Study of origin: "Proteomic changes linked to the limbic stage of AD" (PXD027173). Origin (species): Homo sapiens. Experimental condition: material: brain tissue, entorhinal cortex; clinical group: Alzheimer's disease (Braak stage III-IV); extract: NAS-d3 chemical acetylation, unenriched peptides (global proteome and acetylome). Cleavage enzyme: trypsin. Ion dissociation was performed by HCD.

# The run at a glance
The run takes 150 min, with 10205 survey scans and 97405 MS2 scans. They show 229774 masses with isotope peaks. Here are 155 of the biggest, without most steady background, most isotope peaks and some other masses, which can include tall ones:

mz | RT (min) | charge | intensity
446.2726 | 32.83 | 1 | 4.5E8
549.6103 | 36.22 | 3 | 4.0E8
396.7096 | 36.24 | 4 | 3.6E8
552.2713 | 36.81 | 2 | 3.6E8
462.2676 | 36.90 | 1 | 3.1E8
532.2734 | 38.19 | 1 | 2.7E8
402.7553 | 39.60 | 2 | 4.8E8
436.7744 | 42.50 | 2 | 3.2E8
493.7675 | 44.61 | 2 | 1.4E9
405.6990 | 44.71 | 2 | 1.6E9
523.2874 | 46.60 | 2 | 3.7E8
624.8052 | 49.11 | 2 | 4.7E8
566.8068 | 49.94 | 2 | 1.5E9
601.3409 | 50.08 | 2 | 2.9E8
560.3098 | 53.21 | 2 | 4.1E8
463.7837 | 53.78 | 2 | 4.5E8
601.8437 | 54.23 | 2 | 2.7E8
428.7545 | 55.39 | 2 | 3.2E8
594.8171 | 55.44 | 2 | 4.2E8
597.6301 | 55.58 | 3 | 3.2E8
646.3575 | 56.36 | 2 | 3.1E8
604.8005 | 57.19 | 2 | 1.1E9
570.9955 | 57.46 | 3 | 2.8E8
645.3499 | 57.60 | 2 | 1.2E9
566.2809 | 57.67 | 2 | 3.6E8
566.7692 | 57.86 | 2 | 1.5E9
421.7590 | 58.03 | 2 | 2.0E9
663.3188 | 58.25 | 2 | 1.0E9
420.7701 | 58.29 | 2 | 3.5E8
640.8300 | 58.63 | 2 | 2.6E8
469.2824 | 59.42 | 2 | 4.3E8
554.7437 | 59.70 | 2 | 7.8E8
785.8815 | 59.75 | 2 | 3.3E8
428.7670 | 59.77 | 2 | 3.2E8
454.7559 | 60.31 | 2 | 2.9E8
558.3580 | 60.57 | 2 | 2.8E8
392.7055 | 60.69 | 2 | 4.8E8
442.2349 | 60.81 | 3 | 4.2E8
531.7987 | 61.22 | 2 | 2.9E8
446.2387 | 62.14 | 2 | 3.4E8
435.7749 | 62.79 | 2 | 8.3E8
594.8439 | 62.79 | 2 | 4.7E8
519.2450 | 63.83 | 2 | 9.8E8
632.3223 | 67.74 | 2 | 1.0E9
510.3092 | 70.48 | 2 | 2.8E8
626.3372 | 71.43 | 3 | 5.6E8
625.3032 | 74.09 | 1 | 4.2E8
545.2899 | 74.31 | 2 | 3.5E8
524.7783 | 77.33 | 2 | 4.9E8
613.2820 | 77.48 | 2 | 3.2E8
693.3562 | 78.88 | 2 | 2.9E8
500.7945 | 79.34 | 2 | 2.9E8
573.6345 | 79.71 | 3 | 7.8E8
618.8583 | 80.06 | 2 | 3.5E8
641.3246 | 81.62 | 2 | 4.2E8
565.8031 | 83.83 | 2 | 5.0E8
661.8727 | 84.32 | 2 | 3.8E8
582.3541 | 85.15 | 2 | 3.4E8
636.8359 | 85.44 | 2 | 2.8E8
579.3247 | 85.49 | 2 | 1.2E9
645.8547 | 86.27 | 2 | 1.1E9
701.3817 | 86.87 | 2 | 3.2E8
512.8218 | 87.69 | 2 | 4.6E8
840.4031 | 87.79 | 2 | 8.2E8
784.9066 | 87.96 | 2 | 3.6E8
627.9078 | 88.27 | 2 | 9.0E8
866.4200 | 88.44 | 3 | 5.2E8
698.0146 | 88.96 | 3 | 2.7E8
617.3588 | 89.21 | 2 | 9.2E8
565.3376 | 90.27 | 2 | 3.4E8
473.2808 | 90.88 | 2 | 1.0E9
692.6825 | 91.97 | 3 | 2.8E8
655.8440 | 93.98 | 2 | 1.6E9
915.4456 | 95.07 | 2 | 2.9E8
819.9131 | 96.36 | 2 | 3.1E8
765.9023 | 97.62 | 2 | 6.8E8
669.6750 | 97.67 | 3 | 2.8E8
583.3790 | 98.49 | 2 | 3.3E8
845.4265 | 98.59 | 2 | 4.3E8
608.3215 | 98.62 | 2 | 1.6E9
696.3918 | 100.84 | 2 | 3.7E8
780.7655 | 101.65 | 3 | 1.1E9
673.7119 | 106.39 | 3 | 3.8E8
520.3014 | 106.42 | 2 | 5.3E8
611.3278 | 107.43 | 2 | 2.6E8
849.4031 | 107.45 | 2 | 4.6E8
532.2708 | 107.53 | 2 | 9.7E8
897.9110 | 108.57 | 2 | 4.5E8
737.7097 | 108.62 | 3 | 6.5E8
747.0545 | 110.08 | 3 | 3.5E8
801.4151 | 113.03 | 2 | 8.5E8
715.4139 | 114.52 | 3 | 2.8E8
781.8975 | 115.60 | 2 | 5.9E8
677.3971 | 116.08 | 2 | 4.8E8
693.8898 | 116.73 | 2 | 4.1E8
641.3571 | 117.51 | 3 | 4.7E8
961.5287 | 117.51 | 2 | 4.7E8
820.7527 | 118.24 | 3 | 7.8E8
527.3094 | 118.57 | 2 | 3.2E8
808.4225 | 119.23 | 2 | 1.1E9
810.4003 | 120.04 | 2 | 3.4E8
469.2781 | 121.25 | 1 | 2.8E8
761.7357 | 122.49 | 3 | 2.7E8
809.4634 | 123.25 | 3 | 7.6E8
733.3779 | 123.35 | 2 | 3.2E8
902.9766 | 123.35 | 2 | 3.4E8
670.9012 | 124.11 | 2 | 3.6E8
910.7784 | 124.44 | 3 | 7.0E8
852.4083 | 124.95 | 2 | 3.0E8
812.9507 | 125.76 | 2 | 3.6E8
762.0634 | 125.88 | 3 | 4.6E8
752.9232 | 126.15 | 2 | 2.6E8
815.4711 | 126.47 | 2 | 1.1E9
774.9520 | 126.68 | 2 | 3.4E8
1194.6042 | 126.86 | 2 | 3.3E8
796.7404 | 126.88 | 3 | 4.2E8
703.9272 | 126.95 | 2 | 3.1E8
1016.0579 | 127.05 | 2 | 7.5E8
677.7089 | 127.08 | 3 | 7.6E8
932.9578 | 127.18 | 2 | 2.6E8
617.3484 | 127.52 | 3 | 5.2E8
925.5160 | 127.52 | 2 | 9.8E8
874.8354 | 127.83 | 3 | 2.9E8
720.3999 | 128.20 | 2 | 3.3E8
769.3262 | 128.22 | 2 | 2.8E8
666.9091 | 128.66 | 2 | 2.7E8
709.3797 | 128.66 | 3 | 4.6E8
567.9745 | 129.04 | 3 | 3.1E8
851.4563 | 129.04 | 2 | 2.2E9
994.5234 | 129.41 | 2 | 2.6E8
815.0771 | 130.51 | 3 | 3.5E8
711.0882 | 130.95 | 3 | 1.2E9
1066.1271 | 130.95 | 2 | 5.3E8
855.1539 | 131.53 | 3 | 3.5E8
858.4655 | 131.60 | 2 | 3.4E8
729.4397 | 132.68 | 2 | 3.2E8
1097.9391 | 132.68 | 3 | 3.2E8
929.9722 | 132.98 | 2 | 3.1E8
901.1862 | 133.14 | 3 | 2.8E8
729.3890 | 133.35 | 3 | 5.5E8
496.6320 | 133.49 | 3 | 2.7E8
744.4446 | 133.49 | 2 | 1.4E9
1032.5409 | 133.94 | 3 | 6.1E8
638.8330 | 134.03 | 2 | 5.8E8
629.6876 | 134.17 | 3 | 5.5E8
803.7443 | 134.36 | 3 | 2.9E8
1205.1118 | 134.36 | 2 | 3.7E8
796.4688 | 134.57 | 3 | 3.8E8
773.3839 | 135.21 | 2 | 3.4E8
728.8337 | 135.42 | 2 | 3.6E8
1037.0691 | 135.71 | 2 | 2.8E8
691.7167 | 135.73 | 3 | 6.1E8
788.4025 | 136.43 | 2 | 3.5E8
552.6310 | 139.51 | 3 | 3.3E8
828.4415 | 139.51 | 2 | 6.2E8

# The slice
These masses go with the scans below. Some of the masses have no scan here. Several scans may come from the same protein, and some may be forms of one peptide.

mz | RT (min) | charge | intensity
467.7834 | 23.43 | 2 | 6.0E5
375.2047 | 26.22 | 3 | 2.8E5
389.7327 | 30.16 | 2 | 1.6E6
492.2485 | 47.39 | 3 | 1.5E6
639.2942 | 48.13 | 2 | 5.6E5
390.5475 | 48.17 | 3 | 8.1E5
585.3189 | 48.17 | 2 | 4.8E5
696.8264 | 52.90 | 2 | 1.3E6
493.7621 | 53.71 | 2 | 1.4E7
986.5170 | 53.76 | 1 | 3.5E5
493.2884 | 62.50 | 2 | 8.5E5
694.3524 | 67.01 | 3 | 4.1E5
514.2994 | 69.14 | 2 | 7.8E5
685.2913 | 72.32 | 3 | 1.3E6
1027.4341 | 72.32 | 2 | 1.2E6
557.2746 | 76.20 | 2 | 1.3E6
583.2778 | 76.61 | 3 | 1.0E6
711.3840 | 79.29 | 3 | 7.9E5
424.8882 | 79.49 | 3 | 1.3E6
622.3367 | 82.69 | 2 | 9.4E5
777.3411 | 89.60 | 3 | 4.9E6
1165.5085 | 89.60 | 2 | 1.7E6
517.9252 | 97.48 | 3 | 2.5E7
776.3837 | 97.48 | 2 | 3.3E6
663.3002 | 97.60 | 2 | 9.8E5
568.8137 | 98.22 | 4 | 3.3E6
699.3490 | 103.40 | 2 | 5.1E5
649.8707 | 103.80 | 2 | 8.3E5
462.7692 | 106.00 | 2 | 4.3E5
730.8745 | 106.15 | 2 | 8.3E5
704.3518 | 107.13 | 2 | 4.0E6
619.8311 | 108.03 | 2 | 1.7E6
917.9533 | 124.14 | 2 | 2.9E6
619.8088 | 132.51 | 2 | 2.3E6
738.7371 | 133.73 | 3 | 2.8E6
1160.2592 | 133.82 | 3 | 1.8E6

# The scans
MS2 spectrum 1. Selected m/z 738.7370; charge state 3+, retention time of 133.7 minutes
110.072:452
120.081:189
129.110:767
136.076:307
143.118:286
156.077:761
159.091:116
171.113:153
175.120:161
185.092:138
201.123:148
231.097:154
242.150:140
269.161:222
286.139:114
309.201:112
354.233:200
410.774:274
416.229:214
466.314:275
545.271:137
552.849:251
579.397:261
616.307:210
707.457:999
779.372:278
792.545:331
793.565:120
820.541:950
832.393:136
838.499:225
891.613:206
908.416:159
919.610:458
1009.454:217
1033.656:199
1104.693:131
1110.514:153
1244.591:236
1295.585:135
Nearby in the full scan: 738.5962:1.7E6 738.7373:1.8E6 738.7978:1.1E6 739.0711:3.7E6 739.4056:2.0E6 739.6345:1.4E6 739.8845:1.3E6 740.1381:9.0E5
Call: RPLVLQLVNATTEYAEFLH (prob. 0.99)
From: Dynamin-1 (DNM1, Q05193)
Identified fragments: y1 (156.077), y2 (269.161), y3 (416.229), y4 (545.271), y5 (616.307), y6 (779.372), y7 (908.416), y9 (1110.514), y11 (1295.585), b4 (466.314), b5 (579.397), b6 (707.457), b6(2+) (354.233), b7 (820.541), b7(2+) (410.774), b8 (919.610), b9 (1033.656), b10 (1104.693), b10(2+) (552.849), b3-18(2+) (175.120), a7 (792.545), a8 (891.613), int TE (231.097), int LQ (242.150), immonium H (110.072), immonium F (120.081), immonium Y (136.076)

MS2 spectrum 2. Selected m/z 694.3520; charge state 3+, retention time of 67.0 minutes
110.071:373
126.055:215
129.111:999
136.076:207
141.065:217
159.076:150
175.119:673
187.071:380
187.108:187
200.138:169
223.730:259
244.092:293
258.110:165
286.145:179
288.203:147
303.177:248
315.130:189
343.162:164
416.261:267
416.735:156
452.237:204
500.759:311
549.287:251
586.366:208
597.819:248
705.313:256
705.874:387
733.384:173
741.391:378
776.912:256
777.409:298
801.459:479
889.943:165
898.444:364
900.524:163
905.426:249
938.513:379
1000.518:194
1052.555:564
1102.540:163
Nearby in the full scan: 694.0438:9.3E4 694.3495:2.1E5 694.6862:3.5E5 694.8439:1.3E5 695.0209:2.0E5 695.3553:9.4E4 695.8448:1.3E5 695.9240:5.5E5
Call: ADVGGEAAGTSINHSQAVLQR (prob. 0.99)
From: BTB/POZ domain-containing protein 17 (BTBD17, A6NE02)
Identified fragments: y1 (175.119), y2 (303.177), y3 (416.261), y5 (586.366), y7 (801.459), y8 (938.513), y9 (1052.555), y13(2+) (705.874), y14(2+) (741.391), y15(2+) (776.912), y18(2+) (898.444), b2 (187.071), b3 (286.145), b4 (343.162), b19(2+) (889.943), a2 (159.076), int GGE (244.092), int GEA (258.110), int GGEA (315.130), immonium H (110.071), y15(2+) isotope (777.409)

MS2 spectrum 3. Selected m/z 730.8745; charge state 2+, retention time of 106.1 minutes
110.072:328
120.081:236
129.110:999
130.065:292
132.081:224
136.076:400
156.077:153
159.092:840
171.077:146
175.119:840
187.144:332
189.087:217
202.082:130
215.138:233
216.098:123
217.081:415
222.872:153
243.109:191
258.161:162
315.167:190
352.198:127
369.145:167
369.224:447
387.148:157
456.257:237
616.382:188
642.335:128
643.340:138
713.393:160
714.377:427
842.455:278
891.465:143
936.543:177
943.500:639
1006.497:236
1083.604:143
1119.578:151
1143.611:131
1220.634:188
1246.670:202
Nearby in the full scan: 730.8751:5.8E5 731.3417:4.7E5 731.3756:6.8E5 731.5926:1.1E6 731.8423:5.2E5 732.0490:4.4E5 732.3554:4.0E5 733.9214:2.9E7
Call: SETSITLSWSPPR (prob. 0.99)
From: Receptor-type tyrosine-protein phosphatase S (PTPRS, Q13332)
Identified fragments: y1 (175.119), y3 (369.224), y4 (456.257), y5 (642.335), y7 (842.455), y8 (943.500), y10 (1143.611), b2 (217.081), y3-17 (352.198), b4-18 (387.148), a2 (189.087), int IT-28 (187.144), int IT (215.138), immonium W (159.092)
Further peaks fit a co-eluting peptide: NQTIDFLNDNIR/2 at m/z 731.87, with b2 (243.109), y7 (891.465), y8 (1006.497), y9 (1119.578), y10 (1220.634)

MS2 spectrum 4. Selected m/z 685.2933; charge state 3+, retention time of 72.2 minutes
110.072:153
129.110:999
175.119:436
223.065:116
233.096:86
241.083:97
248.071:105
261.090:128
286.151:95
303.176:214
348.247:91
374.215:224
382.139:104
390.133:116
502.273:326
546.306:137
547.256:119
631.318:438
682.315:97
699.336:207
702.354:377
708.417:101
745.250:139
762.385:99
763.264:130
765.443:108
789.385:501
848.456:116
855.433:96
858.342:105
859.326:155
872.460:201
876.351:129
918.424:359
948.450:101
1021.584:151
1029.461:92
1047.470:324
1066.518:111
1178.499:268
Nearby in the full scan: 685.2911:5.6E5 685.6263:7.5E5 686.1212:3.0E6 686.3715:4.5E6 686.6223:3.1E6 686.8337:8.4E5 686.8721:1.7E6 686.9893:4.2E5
Call: SC(+57.02)GDQNTLMEESAEQAQR (prob. 0.99)
From: Dynamin-1 (DNM1, Q05193)
Identified fragments: y1 (175.119), y2 (303.176), y3 (374.215), y4 (502.273), y5 (631.318), y6 (702.354), y7 (789.385), y8 (918.424), y9 (1047.470), y10 (1178.499), b2 (248.071), b7 (763.264), b8 (876.351), y2-17 (286.151), y9-18 (1029.461), b7-18 (745.250), b8-18 (858.342), b8-17 (859.326), int ME-28 (233.096), int ME (261.090), int MEE (390.133)

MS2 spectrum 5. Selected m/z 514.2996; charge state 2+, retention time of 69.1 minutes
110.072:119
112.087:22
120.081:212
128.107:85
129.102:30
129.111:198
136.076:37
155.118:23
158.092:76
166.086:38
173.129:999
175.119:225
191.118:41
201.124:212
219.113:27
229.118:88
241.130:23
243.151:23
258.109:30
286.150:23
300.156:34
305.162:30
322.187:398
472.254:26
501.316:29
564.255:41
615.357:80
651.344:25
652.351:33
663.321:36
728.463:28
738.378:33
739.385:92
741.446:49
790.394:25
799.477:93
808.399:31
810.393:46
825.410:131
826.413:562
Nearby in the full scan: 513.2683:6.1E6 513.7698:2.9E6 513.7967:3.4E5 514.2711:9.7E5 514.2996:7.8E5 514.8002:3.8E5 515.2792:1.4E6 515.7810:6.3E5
Call: VEALNAAALR (prob. 0.99)
From: Spectrin beta chain, non-erythrocytic 4 (SPTBN4, Q9H254)
Identified fragments: y1 (175.119), y5 (501.316), y6 (615.357), y8 (799.477), b2 (229.118), b3 (300.156), y1-17 (158.092), b7-18 (651.344), a2 (201.124), immonium R-17 (112.087)

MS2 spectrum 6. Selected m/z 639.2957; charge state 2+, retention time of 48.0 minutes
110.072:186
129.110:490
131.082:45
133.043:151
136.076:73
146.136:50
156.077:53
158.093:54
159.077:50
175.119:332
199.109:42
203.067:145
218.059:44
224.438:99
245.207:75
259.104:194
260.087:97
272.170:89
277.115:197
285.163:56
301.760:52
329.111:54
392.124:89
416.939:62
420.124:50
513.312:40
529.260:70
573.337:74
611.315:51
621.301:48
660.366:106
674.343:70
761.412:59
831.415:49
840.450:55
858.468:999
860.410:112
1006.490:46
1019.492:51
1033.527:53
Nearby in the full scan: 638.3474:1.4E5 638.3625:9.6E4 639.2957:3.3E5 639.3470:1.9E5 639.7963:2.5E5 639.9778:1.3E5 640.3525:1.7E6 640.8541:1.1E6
Call: SDGC(+57.02)PTSTSLPR (prob. 0.99)
From: SH2 domain-containing protein 3C (SH2D3C, Q8N5H7)
Identified fragments: y1 (175.119), y2 (272.170), y5 (573.337), y6 (660.366), y7 (761.412), y8 (858.468), b2 (203.067), b3 (260.087), b4 (420.124), y1-17 (158.093), y8-18 (840.450), y10-18(2+) (529.260), a4 (392.124), int PT (199.109), int GC(+57.02) (218.059), immonium C(cam) (133.043)

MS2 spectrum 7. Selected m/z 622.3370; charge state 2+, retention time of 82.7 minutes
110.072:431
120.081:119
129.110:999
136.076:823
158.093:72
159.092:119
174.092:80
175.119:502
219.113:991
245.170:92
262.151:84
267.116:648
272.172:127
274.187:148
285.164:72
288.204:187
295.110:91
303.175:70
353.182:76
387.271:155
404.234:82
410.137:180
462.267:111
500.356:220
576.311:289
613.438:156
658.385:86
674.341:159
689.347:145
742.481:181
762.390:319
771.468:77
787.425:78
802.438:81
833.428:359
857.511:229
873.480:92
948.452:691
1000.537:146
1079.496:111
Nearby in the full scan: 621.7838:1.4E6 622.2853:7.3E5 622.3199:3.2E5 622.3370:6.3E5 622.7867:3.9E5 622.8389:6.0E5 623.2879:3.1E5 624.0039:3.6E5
Call: SGNQDEILVIR (prob. 0.99)
From: Dynamin-1 (DNM1, Q05193)
Identified fragments: y1 (175.119), y2 (288.204), y3 (387.271), y4 (500.356), y5 (613.438), y6 (742.481), y7 (857.511), y1-17 (158.093)

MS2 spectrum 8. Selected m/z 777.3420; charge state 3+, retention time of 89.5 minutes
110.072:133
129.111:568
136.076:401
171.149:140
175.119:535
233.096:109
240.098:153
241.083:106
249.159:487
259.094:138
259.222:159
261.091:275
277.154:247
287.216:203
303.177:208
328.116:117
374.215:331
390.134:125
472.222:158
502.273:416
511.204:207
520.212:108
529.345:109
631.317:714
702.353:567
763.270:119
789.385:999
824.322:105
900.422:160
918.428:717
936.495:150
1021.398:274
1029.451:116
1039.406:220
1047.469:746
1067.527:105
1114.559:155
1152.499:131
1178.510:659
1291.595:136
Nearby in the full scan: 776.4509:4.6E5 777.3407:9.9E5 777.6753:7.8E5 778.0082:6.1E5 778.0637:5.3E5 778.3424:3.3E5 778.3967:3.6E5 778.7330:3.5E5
Against scan 4, this peptide measures about 276.15 Da heavier. Shared peaks include scan 4's y3, y4, y5, y6, y7, y8, y9 and y10. Moved by the same mass: scan 4's b7 to 1039.406 (b9 here), b8 to 1152.499 (b10 here).
Call: LYSC(+57.02)GDQNTLMEESAEQAQR (prob. 0.99)
From: Dynamin-1 (DNM1, Q05193)
Identified fragments: y1 (175.119), y2 (303.177), y3 (374.215), y4 (502.273), y5 (631.317), y6 (702.353), y7 (789.385), y8 (918.428), y9 (1047.469), y10 (1178.510), y11 (1291.595), b2 (277.154), b7 (824.322), b9 (1039.406), b10 (1152.499), y8-18 (900.422), y9-18 (1029.451), b9-18 (1021.398), a2 (249.159), int ME-28 (233.096), int EE-18 (241.083), int EE (259.094), int ME (261.091), int MEE (390.134), immonium Y (136.076)

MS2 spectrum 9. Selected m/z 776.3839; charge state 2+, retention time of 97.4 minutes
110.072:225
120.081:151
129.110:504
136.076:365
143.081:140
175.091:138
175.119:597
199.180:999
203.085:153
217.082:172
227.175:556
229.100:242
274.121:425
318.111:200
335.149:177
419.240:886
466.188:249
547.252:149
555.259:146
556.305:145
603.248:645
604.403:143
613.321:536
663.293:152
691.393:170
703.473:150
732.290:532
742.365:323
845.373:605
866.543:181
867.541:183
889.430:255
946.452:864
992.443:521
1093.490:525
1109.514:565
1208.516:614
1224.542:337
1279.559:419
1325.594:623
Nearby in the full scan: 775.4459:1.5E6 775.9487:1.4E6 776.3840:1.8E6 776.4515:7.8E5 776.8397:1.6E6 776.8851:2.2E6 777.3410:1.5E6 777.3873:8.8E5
Call: ILTDYGFEGHPFR (prob. 0.99)
From: NADH dehydrogenase [ubiquinone] iron-sulfur protein 3, mitochondrial (NDUFS3, O75489)
Identified fragments: y1 (175.119), y3 (419.240), y5 (613.321), y6 (742.365), y7 (889.430), y8 (946.452), y9 (1109.514), y9(2+) (555.259), y10 (1224.542), y11 (1325.594), y11(2+) (663.293), b2 (227.175), a2 (199.180), int TD (217.082), immonium H (110.072), immonium F (120.081), immonium Y (136.076)

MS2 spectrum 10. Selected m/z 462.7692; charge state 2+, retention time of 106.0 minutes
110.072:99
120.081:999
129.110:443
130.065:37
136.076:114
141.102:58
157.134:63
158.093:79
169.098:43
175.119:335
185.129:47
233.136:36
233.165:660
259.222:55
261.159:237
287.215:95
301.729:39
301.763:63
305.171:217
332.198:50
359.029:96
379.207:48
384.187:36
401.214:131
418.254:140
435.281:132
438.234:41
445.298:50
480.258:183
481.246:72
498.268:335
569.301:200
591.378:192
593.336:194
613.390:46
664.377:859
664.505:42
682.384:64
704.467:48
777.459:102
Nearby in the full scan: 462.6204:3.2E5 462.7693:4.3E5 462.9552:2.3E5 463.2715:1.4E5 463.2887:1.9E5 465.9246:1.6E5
Call: FLALTGFR (prob. 0.99)
From: 3-hydroxyisobutyryl-CoA hydrolase, mitochondrial (HIBCH, Q6NVY1)
Identified fragments: y1 (175.119), y3 (379.207), y4 (480.258), y5 (593.336), y6 (664.377), y7 (777.459), b2 (261.159), b3 (332.198), y1-17 (158.093), a2 (233.165), int LA-28 (157.134), int LA (185.129), immonium F (120.081)

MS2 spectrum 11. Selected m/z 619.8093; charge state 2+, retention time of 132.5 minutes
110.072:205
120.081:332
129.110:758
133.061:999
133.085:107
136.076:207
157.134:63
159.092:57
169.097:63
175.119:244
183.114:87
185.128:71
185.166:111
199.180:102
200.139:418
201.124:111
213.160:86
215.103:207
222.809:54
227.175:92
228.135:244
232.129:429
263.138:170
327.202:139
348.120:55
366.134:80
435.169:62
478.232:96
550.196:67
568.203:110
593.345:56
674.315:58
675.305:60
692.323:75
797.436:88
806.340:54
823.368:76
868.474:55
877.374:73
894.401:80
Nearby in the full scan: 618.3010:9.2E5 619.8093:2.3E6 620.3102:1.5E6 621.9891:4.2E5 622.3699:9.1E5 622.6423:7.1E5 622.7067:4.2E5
Call: NLVDSYMAIVN (prob. 0.99)
From: Dynamin-1 (DNM1, Q05193) (or a close relative)
Identified fragments: y1 (133.061), y2 (232.129), b2 (228.135), b3 (327.202), b6 (692.323), b7 (823.368), b8 (894.401), y2-17 (215.103), b6-18 (674.315), b6-17 (675.305), b7-17 (806.340), b8-17 (877.374), a2 (200.139), int AI-28 (157.134), int AI (185.128), int LV-28 (185.166), int LV (213.160), immonium Y (136.076)

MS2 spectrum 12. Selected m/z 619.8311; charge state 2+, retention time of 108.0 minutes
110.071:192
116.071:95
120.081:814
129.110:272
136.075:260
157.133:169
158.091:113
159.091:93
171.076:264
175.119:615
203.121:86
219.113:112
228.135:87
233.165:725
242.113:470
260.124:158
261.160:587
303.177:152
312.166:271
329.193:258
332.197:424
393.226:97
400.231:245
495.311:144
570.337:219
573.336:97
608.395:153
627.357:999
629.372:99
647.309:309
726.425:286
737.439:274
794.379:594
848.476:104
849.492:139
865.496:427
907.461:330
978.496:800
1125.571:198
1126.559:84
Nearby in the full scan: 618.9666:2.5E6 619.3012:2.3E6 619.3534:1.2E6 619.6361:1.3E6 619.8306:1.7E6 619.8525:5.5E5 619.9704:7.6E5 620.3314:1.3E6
Call: IFALFNTEQR (prob. 0.99)
From: Dynamin-1 (DNM1, Q05193) (or a close relative)
Identified fragments: y1 (175.119), y2 (303.177), y5 (647.309), y6 (794.379), y7 (907.461), y8 (978.496), y9 (1125.571), b2 (261.160), b3 (332.197), y1-17 (158.091), a2 (233.165), int FA (219.113), immonium F (120.081)

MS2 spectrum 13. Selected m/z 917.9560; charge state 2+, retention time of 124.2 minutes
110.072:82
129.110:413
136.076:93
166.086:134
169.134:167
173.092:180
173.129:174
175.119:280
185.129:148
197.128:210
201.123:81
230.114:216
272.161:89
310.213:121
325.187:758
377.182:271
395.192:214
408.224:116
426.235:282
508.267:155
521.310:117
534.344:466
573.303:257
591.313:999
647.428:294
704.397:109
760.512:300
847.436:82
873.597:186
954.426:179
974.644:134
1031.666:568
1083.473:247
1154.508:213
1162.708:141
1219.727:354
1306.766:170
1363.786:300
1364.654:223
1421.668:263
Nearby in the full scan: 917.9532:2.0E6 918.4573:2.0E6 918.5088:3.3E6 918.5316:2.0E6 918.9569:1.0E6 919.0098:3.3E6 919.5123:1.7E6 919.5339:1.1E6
Call: IATQGPLAETTEDFWR (prob. 0.99)
From: Receptor-type tyrosine-protein phosphatase S (PTPRS, Q13332) (or a close relative)
Identified fragments: y1 (175.119), y3 (508.267), y7 (954.426), y8 (1083.473), y9 (1154.508), y11 (1364.654), y12 (1421.668), b2 (185.129)

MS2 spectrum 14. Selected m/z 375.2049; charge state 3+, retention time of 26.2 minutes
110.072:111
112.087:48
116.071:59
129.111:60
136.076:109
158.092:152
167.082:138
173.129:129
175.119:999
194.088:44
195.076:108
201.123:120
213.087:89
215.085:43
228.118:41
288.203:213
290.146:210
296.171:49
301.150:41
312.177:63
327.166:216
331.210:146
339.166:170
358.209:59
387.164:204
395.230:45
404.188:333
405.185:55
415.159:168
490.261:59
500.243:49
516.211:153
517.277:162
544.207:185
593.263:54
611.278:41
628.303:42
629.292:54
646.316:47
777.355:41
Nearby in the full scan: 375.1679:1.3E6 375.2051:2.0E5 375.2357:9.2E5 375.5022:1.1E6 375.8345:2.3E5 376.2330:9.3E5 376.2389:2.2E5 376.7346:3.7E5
Call: RPGQAPGGDLR (prob. 0.30); else NQQLTNHIR (prob. 0.10); else anything else (prob. 0.60)
More than one sequence is compatible with the scan.
Identified fragments for the first candidate: y1 (175.119), y2 (288.203), y5 (517.277), y1-17 (158.092), y5-17 (500.243), immonium R-17 (112.087)

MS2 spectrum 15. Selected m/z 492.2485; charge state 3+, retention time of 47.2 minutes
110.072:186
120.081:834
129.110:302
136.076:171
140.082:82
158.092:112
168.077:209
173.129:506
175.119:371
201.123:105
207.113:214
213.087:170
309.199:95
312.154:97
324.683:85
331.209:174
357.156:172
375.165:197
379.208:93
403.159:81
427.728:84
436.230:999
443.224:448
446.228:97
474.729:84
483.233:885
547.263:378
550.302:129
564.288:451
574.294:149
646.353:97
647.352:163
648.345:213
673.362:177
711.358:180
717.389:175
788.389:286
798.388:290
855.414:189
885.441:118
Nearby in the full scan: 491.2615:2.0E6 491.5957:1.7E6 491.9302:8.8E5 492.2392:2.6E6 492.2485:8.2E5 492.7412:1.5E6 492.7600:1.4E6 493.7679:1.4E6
Call: TVYAGEHAEAIASR (prob. 0.90)
From: Spectrin beta chain, non-erythrocytic 4 (SPTBN4, Q9H254)
Identified fragments: y1 (175.119), y6 (646.353), y7 (717.389), y8(2+) (427.728), b2 (201.123), y1-17 (158.092), a2 (173.129), immonium H (110.072), immonium Y (136.076)
Further peaks fit a co-eluting peptide: VPDVQDGVR/2 at m/z 492.76, with b3 (312.154), y3 (331.209), y5 (574.294), y6 (673.362), y7 (788.389), y8 (885.441)

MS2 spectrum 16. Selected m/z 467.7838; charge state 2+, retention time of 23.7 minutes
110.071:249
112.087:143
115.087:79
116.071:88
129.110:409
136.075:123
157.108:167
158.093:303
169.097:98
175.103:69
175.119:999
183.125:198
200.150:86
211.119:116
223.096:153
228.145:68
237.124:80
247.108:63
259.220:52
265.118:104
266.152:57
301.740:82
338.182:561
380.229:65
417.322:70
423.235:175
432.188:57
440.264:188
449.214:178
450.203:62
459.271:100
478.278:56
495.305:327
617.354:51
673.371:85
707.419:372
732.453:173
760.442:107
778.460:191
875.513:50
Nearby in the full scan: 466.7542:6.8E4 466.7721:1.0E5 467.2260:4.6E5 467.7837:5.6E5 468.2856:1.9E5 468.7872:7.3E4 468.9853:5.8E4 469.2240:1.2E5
Call: RAPAVPPAR (prob. 0.98)
From: Dynamin-1 (DNM1, Q05193)
Identified fragments: y1 (175.119), y4 (440.264), y7 (707.419), y8 (778.460), b2 (228.145), b5 (495.305), b8 (760.442), y1-18 (157.108), y1-17 (158.093), y4-17 (423.235), b2-17 (211.119), b5-17 (478.278), a2 (200.150), a8 (732.453), precursor-17(2+) (459.271), int AP (169.097), int PPA (266.152), immonium R-17 (112.087)

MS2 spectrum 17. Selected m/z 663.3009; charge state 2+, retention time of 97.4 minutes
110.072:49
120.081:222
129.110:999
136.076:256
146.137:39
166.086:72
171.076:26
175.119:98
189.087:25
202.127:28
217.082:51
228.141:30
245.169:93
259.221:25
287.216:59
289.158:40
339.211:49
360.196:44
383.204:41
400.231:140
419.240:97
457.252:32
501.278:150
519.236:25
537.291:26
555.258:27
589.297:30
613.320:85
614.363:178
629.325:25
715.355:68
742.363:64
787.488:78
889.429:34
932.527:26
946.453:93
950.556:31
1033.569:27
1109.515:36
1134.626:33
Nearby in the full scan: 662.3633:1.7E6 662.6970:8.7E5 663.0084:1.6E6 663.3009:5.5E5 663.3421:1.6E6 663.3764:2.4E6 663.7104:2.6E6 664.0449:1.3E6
Relative to scan 9, the neutral mass is about 226.17 Da lighter. Shared peaks include that scan's y1, y3, y5, y6, y7, y8, y9 and y9(2+).
Call: TDYGFEGHPFR (prob. 0.99)
From: NADH dehydrogenase [ubiquinone] iron-sulfur protein 3, mitochondrial (NDUFS3, O75489)
Identified fragments: y1 (175.119), y3 (419.240), y5 (613.320), y6 (742.363), y7 (889.429), y8 (946.453), y9 (1109.515), y9(2+) (555.258), b2 (217.082), a2 (189.087), immonium H (110.072), immonium F (120.081), immonium Y (136.076)

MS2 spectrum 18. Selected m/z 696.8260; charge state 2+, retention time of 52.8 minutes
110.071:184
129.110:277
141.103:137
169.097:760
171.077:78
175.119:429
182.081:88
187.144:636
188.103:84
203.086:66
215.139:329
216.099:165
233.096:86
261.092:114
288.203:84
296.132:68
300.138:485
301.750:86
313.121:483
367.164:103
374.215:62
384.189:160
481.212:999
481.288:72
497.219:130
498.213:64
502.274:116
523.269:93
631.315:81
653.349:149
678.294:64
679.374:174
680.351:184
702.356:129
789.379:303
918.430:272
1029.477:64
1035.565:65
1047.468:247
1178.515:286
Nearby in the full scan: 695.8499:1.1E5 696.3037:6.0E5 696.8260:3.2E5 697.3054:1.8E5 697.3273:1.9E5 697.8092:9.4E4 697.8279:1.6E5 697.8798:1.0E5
Against scan 4, this peptide measures about 661.22 Da lighter. Shared peaks include scan 4's y3, y4, y5, y6, y7, y8, y9 and y10.
Call: TLMEESAEQAQR (prob. 0.99)
From: Dynamin-1 (DNM1, Q05193) (or a close relative)
Identified fragments: y1 (175.119), y3 (374.215), y4 (502.274), y5 (631.315), y6 (702.356), y7 (789.379), y8 (918.430), y9 (1047.468), y10 (1178.515), b2 (215.139), y9-18 (1029.477), a2 (187.144)

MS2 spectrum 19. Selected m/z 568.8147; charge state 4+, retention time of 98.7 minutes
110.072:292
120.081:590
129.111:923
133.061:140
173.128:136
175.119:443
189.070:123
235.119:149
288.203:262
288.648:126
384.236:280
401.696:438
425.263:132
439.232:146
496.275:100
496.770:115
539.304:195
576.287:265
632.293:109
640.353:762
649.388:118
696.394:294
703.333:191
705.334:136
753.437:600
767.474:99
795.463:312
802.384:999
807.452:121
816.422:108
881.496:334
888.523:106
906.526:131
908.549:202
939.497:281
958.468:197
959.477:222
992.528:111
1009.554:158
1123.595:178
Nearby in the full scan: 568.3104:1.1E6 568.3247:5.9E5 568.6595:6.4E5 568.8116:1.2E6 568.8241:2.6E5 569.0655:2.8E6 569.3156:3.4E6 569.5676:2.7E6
Call: MGTP(+15.99)YLQKVLNQQLTNHIR picked at isotope +2 (prob. 0.75); else M(+15.99)GTPYLQKVLNQQLTNHIR picked at isotope +2 (prob. 0.10)
Same sequence; the site is what is uncertain.
From: Dynamin-1 (DNM1, Q05193)
Identified fragments for the first candidate: y1 (175.119), y2 (288.203), y3 (425.263), y4 (539.304), y5 (640.353), y6 (753.437), y7 (881.496), y8 (1009.554), y9 (1123.595), b2 (189.070), y8-17 (992.528), y8-18(2+) (496.275), y8-17(2+) (496.770), immonium H (110.072)

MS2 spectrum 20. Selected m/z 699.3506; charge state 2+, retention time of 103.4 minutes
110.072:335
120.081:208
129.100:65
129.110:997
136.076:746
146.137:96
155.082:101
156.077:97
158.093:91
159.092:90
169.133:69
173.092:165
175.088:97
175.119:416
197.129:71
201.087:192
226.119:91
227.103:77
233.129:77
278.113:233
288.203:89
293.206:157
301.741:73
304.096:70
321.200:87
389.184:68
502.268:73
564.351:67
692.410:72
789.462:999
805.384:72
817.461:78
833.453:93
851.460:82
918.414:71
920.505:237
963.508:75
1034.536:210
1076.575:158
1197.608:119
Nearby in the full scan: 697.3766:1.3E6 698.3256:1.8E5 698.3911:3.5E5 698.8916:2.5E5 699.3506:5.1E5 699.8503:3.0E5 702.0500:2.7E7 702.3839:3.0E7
Call: AEYNMPQYILR (prob. 0.99)
From: Receptor-type tyrosine-protein phosphatase S (PTPRS, Q13332) (or a close relative)
Identified fragments: y1 (175.119), y2 (288.203), y4 (564.351), y5 (692.410), y6 (789.462), y7 (920.505), y8 (1034.536), y9 (1197.608), b2 (201.087), y1-17 (158.093), a2 (173.092), int PQ (226.119), int YN (278.113), int PQY (389.184), int PQYI (502.268), immonium Y (136.076)

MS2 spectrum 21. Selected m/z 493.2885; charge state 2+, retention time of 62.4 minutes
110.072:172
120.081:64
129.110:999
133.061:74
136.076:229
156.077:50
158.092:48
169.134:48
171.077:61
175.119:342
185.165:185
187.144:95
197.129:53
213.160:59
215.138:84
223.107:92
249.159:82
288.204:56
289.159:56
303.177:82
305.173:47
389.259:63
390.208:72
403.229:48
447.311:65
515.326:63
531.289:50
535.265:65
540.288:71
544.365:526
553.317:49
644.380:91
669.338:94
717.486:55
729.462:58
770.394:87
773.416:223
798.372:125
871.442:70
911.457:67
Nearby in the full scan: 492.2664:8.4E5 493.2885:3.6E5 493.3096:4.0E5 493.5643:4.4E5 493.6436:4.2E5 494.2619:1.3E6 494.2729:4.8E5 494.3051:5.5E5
Call: IVELVEQR (prob. 0.99)
From: Spectrin beta chain, non-erythrocytic 4 (SPTBN4, Q9H254)
Identified fragments: y1 (175.119), y2 (303.177), y4 (531.289), y5 (644.380), y6 (773.416), b2 (213.160), y1-17 (158.092), a2 (185.165)
Further peaks fit a co-eluting peptide: ESTSYIEEHIDR/3 at m/z 493.56, with y3 (403.229), y4 (540.288), y6 (798.372), y7 (911.457)

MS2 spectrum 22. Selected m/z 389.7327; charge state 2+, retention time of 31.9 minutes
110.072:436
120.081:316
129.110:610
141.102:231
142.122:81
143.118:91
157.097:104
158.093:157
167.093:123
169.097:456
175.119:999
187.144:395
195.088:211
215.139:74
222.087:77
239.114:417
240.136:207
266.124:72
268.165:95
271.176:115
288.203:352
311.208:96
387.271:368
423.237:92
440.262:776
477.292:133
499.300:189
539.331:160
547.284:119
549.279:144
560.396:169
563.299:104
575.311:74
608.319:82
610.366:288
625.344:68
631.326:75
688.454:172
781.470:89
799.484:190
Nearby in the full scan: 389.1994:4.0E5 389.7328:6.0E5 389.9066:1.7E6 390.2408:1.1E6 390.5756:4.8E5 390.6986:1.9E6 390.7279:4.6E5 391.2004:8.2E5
Call: APAVPPAR (prob. 0.95)
From: Dynamin-1 (DNM1, Q05193)
Identified fragments: y1 (175.119), y4 (440.262), y5 (539.331), y6 (610.366), b2 (169.097), b3 (240.136), y1-17 (158.093), y4-17 (423.237), a2 (141.102), int PAV (268.165)

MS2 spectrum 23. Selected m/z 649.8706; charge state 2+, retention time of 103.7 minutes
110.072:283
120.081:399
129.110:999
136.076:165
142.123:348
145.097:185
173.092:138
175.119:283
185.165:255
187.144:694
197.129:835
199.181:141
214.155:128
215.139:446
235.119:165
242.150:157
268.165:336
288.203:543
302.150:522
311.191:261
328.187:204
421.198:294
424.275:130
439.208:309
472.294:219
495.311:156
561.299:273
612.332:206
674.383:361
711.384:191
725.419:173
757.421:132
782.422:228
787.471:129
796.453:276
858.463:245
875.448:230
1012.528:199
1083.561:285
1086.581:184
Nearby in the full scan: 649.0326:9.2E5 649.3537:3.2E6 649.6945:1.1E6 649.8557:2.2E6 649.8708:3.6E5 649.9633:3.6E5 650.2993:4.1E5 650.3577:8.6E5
Call: LVDLTAVDVPTR (prob. 0.90)
From: NADH dehydrogenase [ubiquinone] iron-sulfur protein 3, mitochondrial (NDUFS3, O75489)
Identified fragments: y1 (175.119), y7 (757.421), y8 (858.463), y10 (1086.581), b3 (328.187), a2 (185.165)

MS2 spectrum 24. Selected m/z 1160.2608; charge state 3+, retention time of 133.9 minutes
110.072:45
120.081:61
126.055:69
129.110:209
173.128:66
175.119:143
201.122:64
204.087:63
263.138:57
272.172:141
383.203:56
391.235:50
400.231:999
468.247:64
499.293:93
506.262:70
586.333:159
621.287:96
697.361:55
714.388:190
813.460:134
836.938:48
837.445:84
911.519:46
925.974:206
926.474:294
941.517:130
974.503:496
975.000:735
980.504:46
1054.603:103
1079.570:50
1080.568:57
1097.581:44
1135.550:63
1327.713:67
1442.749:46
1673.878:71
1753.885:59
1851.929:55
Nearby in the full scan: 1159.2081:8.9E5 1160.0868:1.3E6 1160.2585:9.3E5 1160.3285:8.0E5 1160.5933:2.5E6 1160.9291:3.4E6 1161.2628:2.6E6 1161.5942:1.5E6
Call: SIIGDINTTTVSTPMPPPVDDSWLQVQSVPAGR (prob. 0.90)
From: Dynamin-1 (DNM1, Q05193)
Identified fragments: y1 (175.119), y4 (400.231), y5 (499.293), y6 (586.333), y7 (714.388), y8 (813.460), y9 (941.517), y10 (1054.603), y12 (1327.713), y13 (1442.749), y16 (1753.885), y17(2+) (925.974), y18(2+) (974.503), b2 (201.122), y4-17 (383.203), y7-17 (697.361), b5-18 (468.247), b11-18 (1097.581), a2 (173.128), int PPPV (391.235), int PPPVD (506.262), int PPPVDD (621.287), y17(2+) isotope (926.474), y18(2+) isotope (975.000)

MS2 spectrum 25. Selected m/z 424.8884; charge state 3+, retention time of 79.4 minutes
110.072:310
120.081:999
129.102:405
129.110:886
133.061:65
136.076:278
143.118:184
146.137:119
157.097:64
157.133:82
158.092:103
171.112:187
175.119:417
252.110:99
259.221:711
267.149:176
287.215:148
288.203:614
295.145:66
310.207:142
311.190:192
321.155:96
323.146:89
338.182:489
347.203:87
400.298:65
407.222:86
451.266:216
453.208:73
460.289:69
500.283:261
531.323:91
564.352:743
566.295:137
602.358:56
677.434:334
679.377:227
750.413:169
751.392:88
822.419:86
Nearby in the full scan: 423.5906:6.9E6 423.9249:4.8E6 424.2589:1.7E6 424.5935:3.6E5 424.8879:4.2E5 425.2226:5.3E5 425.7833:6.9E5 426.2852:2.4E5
Call: GVFFANHPDLR (prob. 0.99)
From: NADH dehydrogenase [ubiquinone] iron-sulfur protein 3, mitochondrial (NDUFS3, O75489)
Identified fragments: y1 (175.119), y2 (288.203), y4 (500.283), y7 (822.419), b2 (157.097), y1-17 (158.092), a2 (129.102), int ANH (323.146), immonium H (110.072), immonium F (120.081)

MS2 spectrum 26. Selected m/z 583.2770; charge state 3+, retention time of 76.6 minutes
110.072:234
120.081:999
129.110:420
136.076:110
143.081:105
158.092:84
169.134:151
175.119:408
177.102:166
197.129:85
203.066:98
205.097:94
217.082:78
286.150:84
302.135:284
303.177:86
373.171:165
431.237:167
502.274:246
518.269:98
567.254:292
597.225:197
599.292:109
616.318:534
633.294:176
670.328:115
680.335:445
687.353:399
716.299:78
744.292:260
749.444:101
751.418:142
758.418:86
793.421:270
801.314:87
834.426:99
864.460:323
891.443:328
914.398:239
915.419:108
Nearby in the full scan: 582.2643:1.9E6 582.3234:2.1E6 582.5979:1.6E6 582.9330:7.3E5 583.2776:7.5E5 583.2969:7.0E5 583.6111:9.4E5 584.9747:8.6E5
Call: TNHEDFIGFANAQQR (prob. 0.99)
From: Dynamin-1 (DNM1, Q05193) (or a close relative)
Identified fragments: y1 (175.119), y2 (303.177), y3 (431.237), y4 (502.274), y5 (616.318), y6 (687.353), y7 (834.426), y8 (891.443), b5 (597.225), b6 (744.292), b8 (914.398), y1-17 (158.092), y2-17 (286.150), y5-17 (599.292), y6-17 (670.328), a6 (716.299), int GF-28 (177.102), int GF (205.097), immonium H (110.072), immonium F (120.081)

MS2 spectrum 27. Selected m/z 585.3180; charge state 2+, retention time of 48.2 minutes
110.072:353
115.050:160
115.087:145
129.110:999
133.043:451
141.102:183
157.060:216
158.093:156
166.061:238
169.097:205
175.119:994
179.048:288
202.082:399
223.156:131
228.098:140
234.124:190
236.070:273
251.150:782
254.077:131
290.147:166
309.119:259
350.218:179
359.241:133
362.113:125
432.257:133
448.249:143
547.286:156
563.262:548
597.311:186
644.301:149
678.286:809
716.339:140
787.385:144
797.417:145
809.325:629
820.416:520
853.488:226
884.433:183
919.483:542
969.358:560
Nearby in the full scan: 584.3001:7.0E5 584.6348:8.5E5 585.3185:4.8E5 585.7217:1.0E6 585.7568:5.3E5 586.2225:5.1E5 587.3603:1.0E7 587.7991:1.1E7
Call: LHVSSTADALR (prob. 0.90)
From: Spectrin beta chain, non-erythrocytic 4 (SPTBN4, Q9H254)
Identified fragments: y1 (175.119), y3 (359.241), y8 (820.416), y9 (919.483), b2 (251.150), b3 (350.218), y1-17 (158.093), a2 (223.156), immonium H (110.072)
Further peaks fit a co-eluting peptide: SNC(+57.02)MDC(+57.02)LDR/2 at m/z 585.72, with b2 (202.082), y2 (290.147), b3 (362.113), y4 (563.262), y5 (678.286), y6 (809.325), y7 (969.358)

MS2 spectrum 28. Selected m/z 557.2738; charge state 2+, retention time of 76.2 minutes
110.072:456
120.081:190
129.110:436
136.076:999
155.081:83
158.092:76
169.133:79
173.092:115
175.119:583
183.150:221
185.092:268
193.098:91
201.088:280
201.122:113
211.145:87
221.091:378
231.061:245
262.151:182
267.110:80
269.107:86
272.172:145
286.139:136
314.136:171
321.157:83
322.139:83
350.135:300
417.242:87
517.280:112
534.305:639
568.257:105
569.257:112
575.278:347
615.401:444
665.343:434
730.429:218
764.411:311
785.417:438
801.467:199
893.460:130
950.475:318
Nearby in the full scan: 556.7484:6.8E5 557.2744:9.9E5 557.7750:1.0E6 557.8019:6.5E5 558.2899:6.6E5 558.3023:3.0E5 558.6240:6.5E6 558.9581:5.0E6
Call: YGEVMPVYR (prob. 0.99)
From: Protein TMED8 (TMED8, Q6PL24)
Identified fragments: y1 (175.119), y4 (534.305), y5 (665.343), y6 (764.411), y7 (893.460), y8 (950.475), b2 (221.091), b3 (350.135), y1-17 (158.092), y2-17 (321.157), y4-17 (517.280), a2 (193.098), a3 (322.139), int GEV (286.139), immonium Y (136.076)

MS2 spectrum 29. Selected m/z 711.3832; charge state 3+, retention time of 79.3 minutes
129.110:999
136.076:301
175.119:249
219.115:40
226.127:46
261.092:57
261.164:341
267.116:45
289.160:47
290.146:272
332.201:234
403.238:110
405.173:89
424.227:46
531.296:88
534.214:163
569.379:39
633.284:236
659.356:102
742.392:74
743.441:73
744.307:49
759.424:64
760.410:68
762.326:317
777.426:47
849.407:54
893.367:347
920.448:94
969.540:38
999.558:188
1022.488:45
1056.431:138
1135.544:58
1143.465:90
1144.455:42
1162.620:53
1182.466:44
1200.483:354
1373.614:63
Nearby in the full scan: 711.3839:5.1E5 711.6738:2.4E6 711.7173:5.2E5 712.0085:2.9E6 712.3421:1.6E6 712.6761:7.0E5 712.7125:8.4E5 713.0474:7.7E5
Call: ITTVAHTEVGPGPESSPVVVR (prob. 0.60); else anything else (prob. 0.40)
From: Receptor-type tyrosine-protein phosphatase S (PTPRS, Q13332), if the peptide is right
Identified fragments: y1 (175.119), y5 (569.379), y7 (743.441), y9 (969.540), y12-18 (1162.620)

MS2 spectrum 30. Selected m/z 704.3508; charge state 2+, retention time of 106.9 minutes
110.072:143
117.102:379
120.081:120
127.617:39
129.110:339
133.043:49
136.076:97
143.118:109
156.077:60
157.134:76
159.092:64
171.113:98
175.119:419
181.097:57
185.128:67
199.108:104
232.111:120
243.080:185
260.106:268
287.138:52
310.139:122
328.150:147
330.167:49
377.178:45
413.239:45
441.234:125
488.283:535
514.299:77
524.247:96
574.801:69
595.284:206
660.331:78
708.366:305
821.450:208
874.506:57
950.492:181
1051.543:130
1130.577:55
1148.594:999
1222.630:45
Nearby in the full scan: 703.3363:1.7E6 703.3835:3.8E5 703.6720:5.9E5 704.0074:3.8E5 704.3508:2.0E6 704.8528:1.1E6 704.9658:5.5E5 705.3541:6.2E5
Call: VC(+57.02)PTEIIAFSDR (prob. 0.99)
From: Peroxiredoxin-1 (PRDX1, Q06830)
Identified fragments: y1 (175.119), y3 (377.178), y4 (524.247), y5 (595.284), y6 (708.366), y7 (821.450), y8 (950.492), y9 (1051.543), y10 (1148.594), y10(2+) (574.801), b2 (260.106), y10-18 (1130.577), a2 (232.111), int IA-28 (157.134), int PT-28 (171.113), int PT-18 (181.097), int IA (185.128), int PT (199.108), int PTE-18 (310.139), int PTE (328.150), int PTEI (441.234), immonium F (120.081), immonium C(cam) (133.043)

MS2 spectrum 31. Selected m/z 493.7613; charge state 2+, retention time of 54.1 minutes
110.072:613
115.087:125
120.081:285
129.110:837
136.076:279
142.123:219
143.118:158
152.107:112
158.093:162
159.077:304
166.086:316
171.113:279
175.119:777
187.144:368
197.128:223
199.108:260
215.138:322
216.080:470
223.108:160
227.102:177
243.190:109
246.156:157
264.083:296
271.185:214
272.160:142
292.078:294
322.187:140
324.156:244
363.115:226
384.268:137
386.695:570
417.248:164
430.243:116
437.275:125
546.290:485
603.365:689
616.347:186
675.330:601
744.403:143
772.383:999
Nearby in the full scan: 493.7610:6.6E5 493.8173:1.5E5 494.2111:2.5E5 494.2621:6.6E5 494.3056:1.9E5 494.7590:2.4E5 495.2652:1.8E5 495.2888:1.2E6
Call: LTPEEIER (prob. 0.85); else LTPEELER (prob. 0.05)
Mass alone cannot separate the I and L versions.
From: Endoplasmic reticulum chaperone BiP (HSPA5, P11021) (or a close relative)
Identified fragments for the first candidate: y1 (175.119), y3 (417.248), y4 (546.290), y5 (675.330), y6 (772.383), y6(2+) (386.695), b2 (215.138), y1-17 (158.093), b2-18 (197.128), a2 (187.144)

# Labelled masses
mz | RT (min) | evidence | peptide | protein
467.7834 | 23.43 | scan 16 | RAPAVPPAR | DNM1
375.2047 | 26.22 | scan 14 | RPGQAPGGDLR (only a guess) | -
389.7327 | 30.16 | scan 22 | APAVPPAR | DNM1
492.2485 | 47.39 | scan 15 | TVYAGEHAEAIASR | SPTBN4
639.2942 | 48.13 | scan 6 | SDGC(+57.02)PTSTSLPR | SH2D3C
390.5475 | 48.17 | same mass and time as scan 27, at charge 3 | LHVSSTADALR | SPTBN4
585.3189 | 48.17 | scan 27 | LHVSSTADALR | SPTBN4
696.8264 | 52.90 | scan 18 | TLMEESAEQAQR | DNM1 (or a close relative)
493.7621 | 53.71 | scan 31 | LTPEEIER | HSPA5 (or a close relative)
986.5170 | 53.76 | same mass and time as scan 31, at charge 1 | LTPEEIER | HSPA5 (or a close relative)
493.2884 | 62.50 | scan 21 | IVELVEQR | SPTBN4
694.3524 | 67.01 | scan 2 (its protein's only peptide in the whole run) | ADVGGEAAGTSINHSQAVLQR | BTBD17 (rests on one peptide)
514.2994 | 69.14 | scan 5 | VEALNAAALR | SPTBN4
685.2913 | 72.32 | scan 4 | SC(+57.02)GDQNTLMEESAEQAQR | DNM1
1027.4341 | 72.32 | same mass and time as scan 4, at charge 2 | SC(+57.02)GDQNTLMEESAEQAQR | DNM1
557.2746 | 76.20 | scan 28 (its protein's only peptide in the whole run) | YGEVMPVYR | TMED8 (rests on one peptide)
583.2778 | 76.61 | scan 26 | TNHEDFIGFANAQQR | DNM1 (or a close relative)
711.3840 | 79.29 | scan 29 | ITTVAHTEVGPGPESSPVVVR (uncertain) | PTPRS, if the peptide is right
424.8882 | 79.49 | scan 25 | GVFFANHPDLR | NDUFS3
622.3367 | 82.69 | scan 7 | SGNQDEILVIR | DNM1
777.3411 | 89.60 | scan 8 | LYSC(+57.02)GDQNTLMEESAEQAQR | DNM1
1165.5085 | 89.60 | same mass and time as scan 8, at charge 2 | LYSC(+57.02)GDQNTLMEESAEQAQR | DNM1
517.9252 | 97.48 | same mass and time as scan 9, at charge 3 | ILTDYGFEGHPFR | NDUFS3
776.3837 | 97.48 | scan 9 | ILTDYGFEGHPFR | NDUFS3
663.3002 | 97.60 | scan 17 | TDYGFEGHPFR | NDUFS3
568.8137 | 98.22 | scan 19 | MGTP(+15.99)YLQKVLNQQLTNHIR picked at isotope +2 (site uncertain) | DNM1
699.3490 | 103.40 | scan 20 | AEYNMPQYILR | PTPRS (or a close relative)
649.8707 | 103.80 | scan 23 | LVDLTAVDVPTR | NDUFS3
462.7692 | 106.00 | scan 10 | FLALTGFR | HIBCH
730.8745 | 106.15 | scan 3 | SETSITLSWSPPR | PTPRS
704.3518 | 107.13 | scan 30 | VC(+57.02)PTEIIAFSDR | PRDX1
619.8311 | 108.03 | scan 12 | IFALFNTEQR | DNM1 (or a close relative)
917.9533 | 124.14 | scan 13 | IATQGPLAETTEDFWR | PTPRS (or a close relative)
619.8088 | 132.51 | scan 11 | NLVDSYMAIVN | DNM1 (or a close relative)
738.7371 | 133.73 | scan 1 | RPLVLQLVNATTEYAEFLH | DNM1
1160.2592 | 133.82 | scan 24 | SIIGDINTTTVSTPMPPPVDDSWLQVQSVPAGR | DNM1

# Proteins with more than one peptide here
- Scans 1, 4, 7, 8, 11, 12, 16, 18, 19, 22, 24 and 26: 12 peptides of Dynamin-1 (DNM1, Q05193). These scans cover residues 67-85, 272-290, 488-502, 512-522, 585-594, 664-674, 705-724, 740-772 and 784-792 of its 864 residues. 4 of the peptides could also come from a close relative.
- Scans 3, 13 and 20: 3 peptides of Receptor-type tyrosine-protein phosphatase S (PTPRS, Q13332). These scans cover residues 537-549, 1751-1766 and 1811-1821 of its 1948 residues. 2 of the peptides could also come from a close relative. Scan 29 may belong here too.
- Scans 5, 15, 21 and 27: 4 peptides of Spectrin beta chain, non-erythrocytic 4 (SPTBN4, Q9H254). These scans cover residues 591-600, 972-979, 1903-1916 and 1936-1946 of its 2564 residues.
- Scans 9, 17, 23 and 25: 4 peptides of NADH dehydrogenase [ubiquinone] iron-sulfur protein 3, mitochondrial (NDUFS3, O75489). These scans cover residues 111-122, 175-185 and 187-199 of its 264 residues.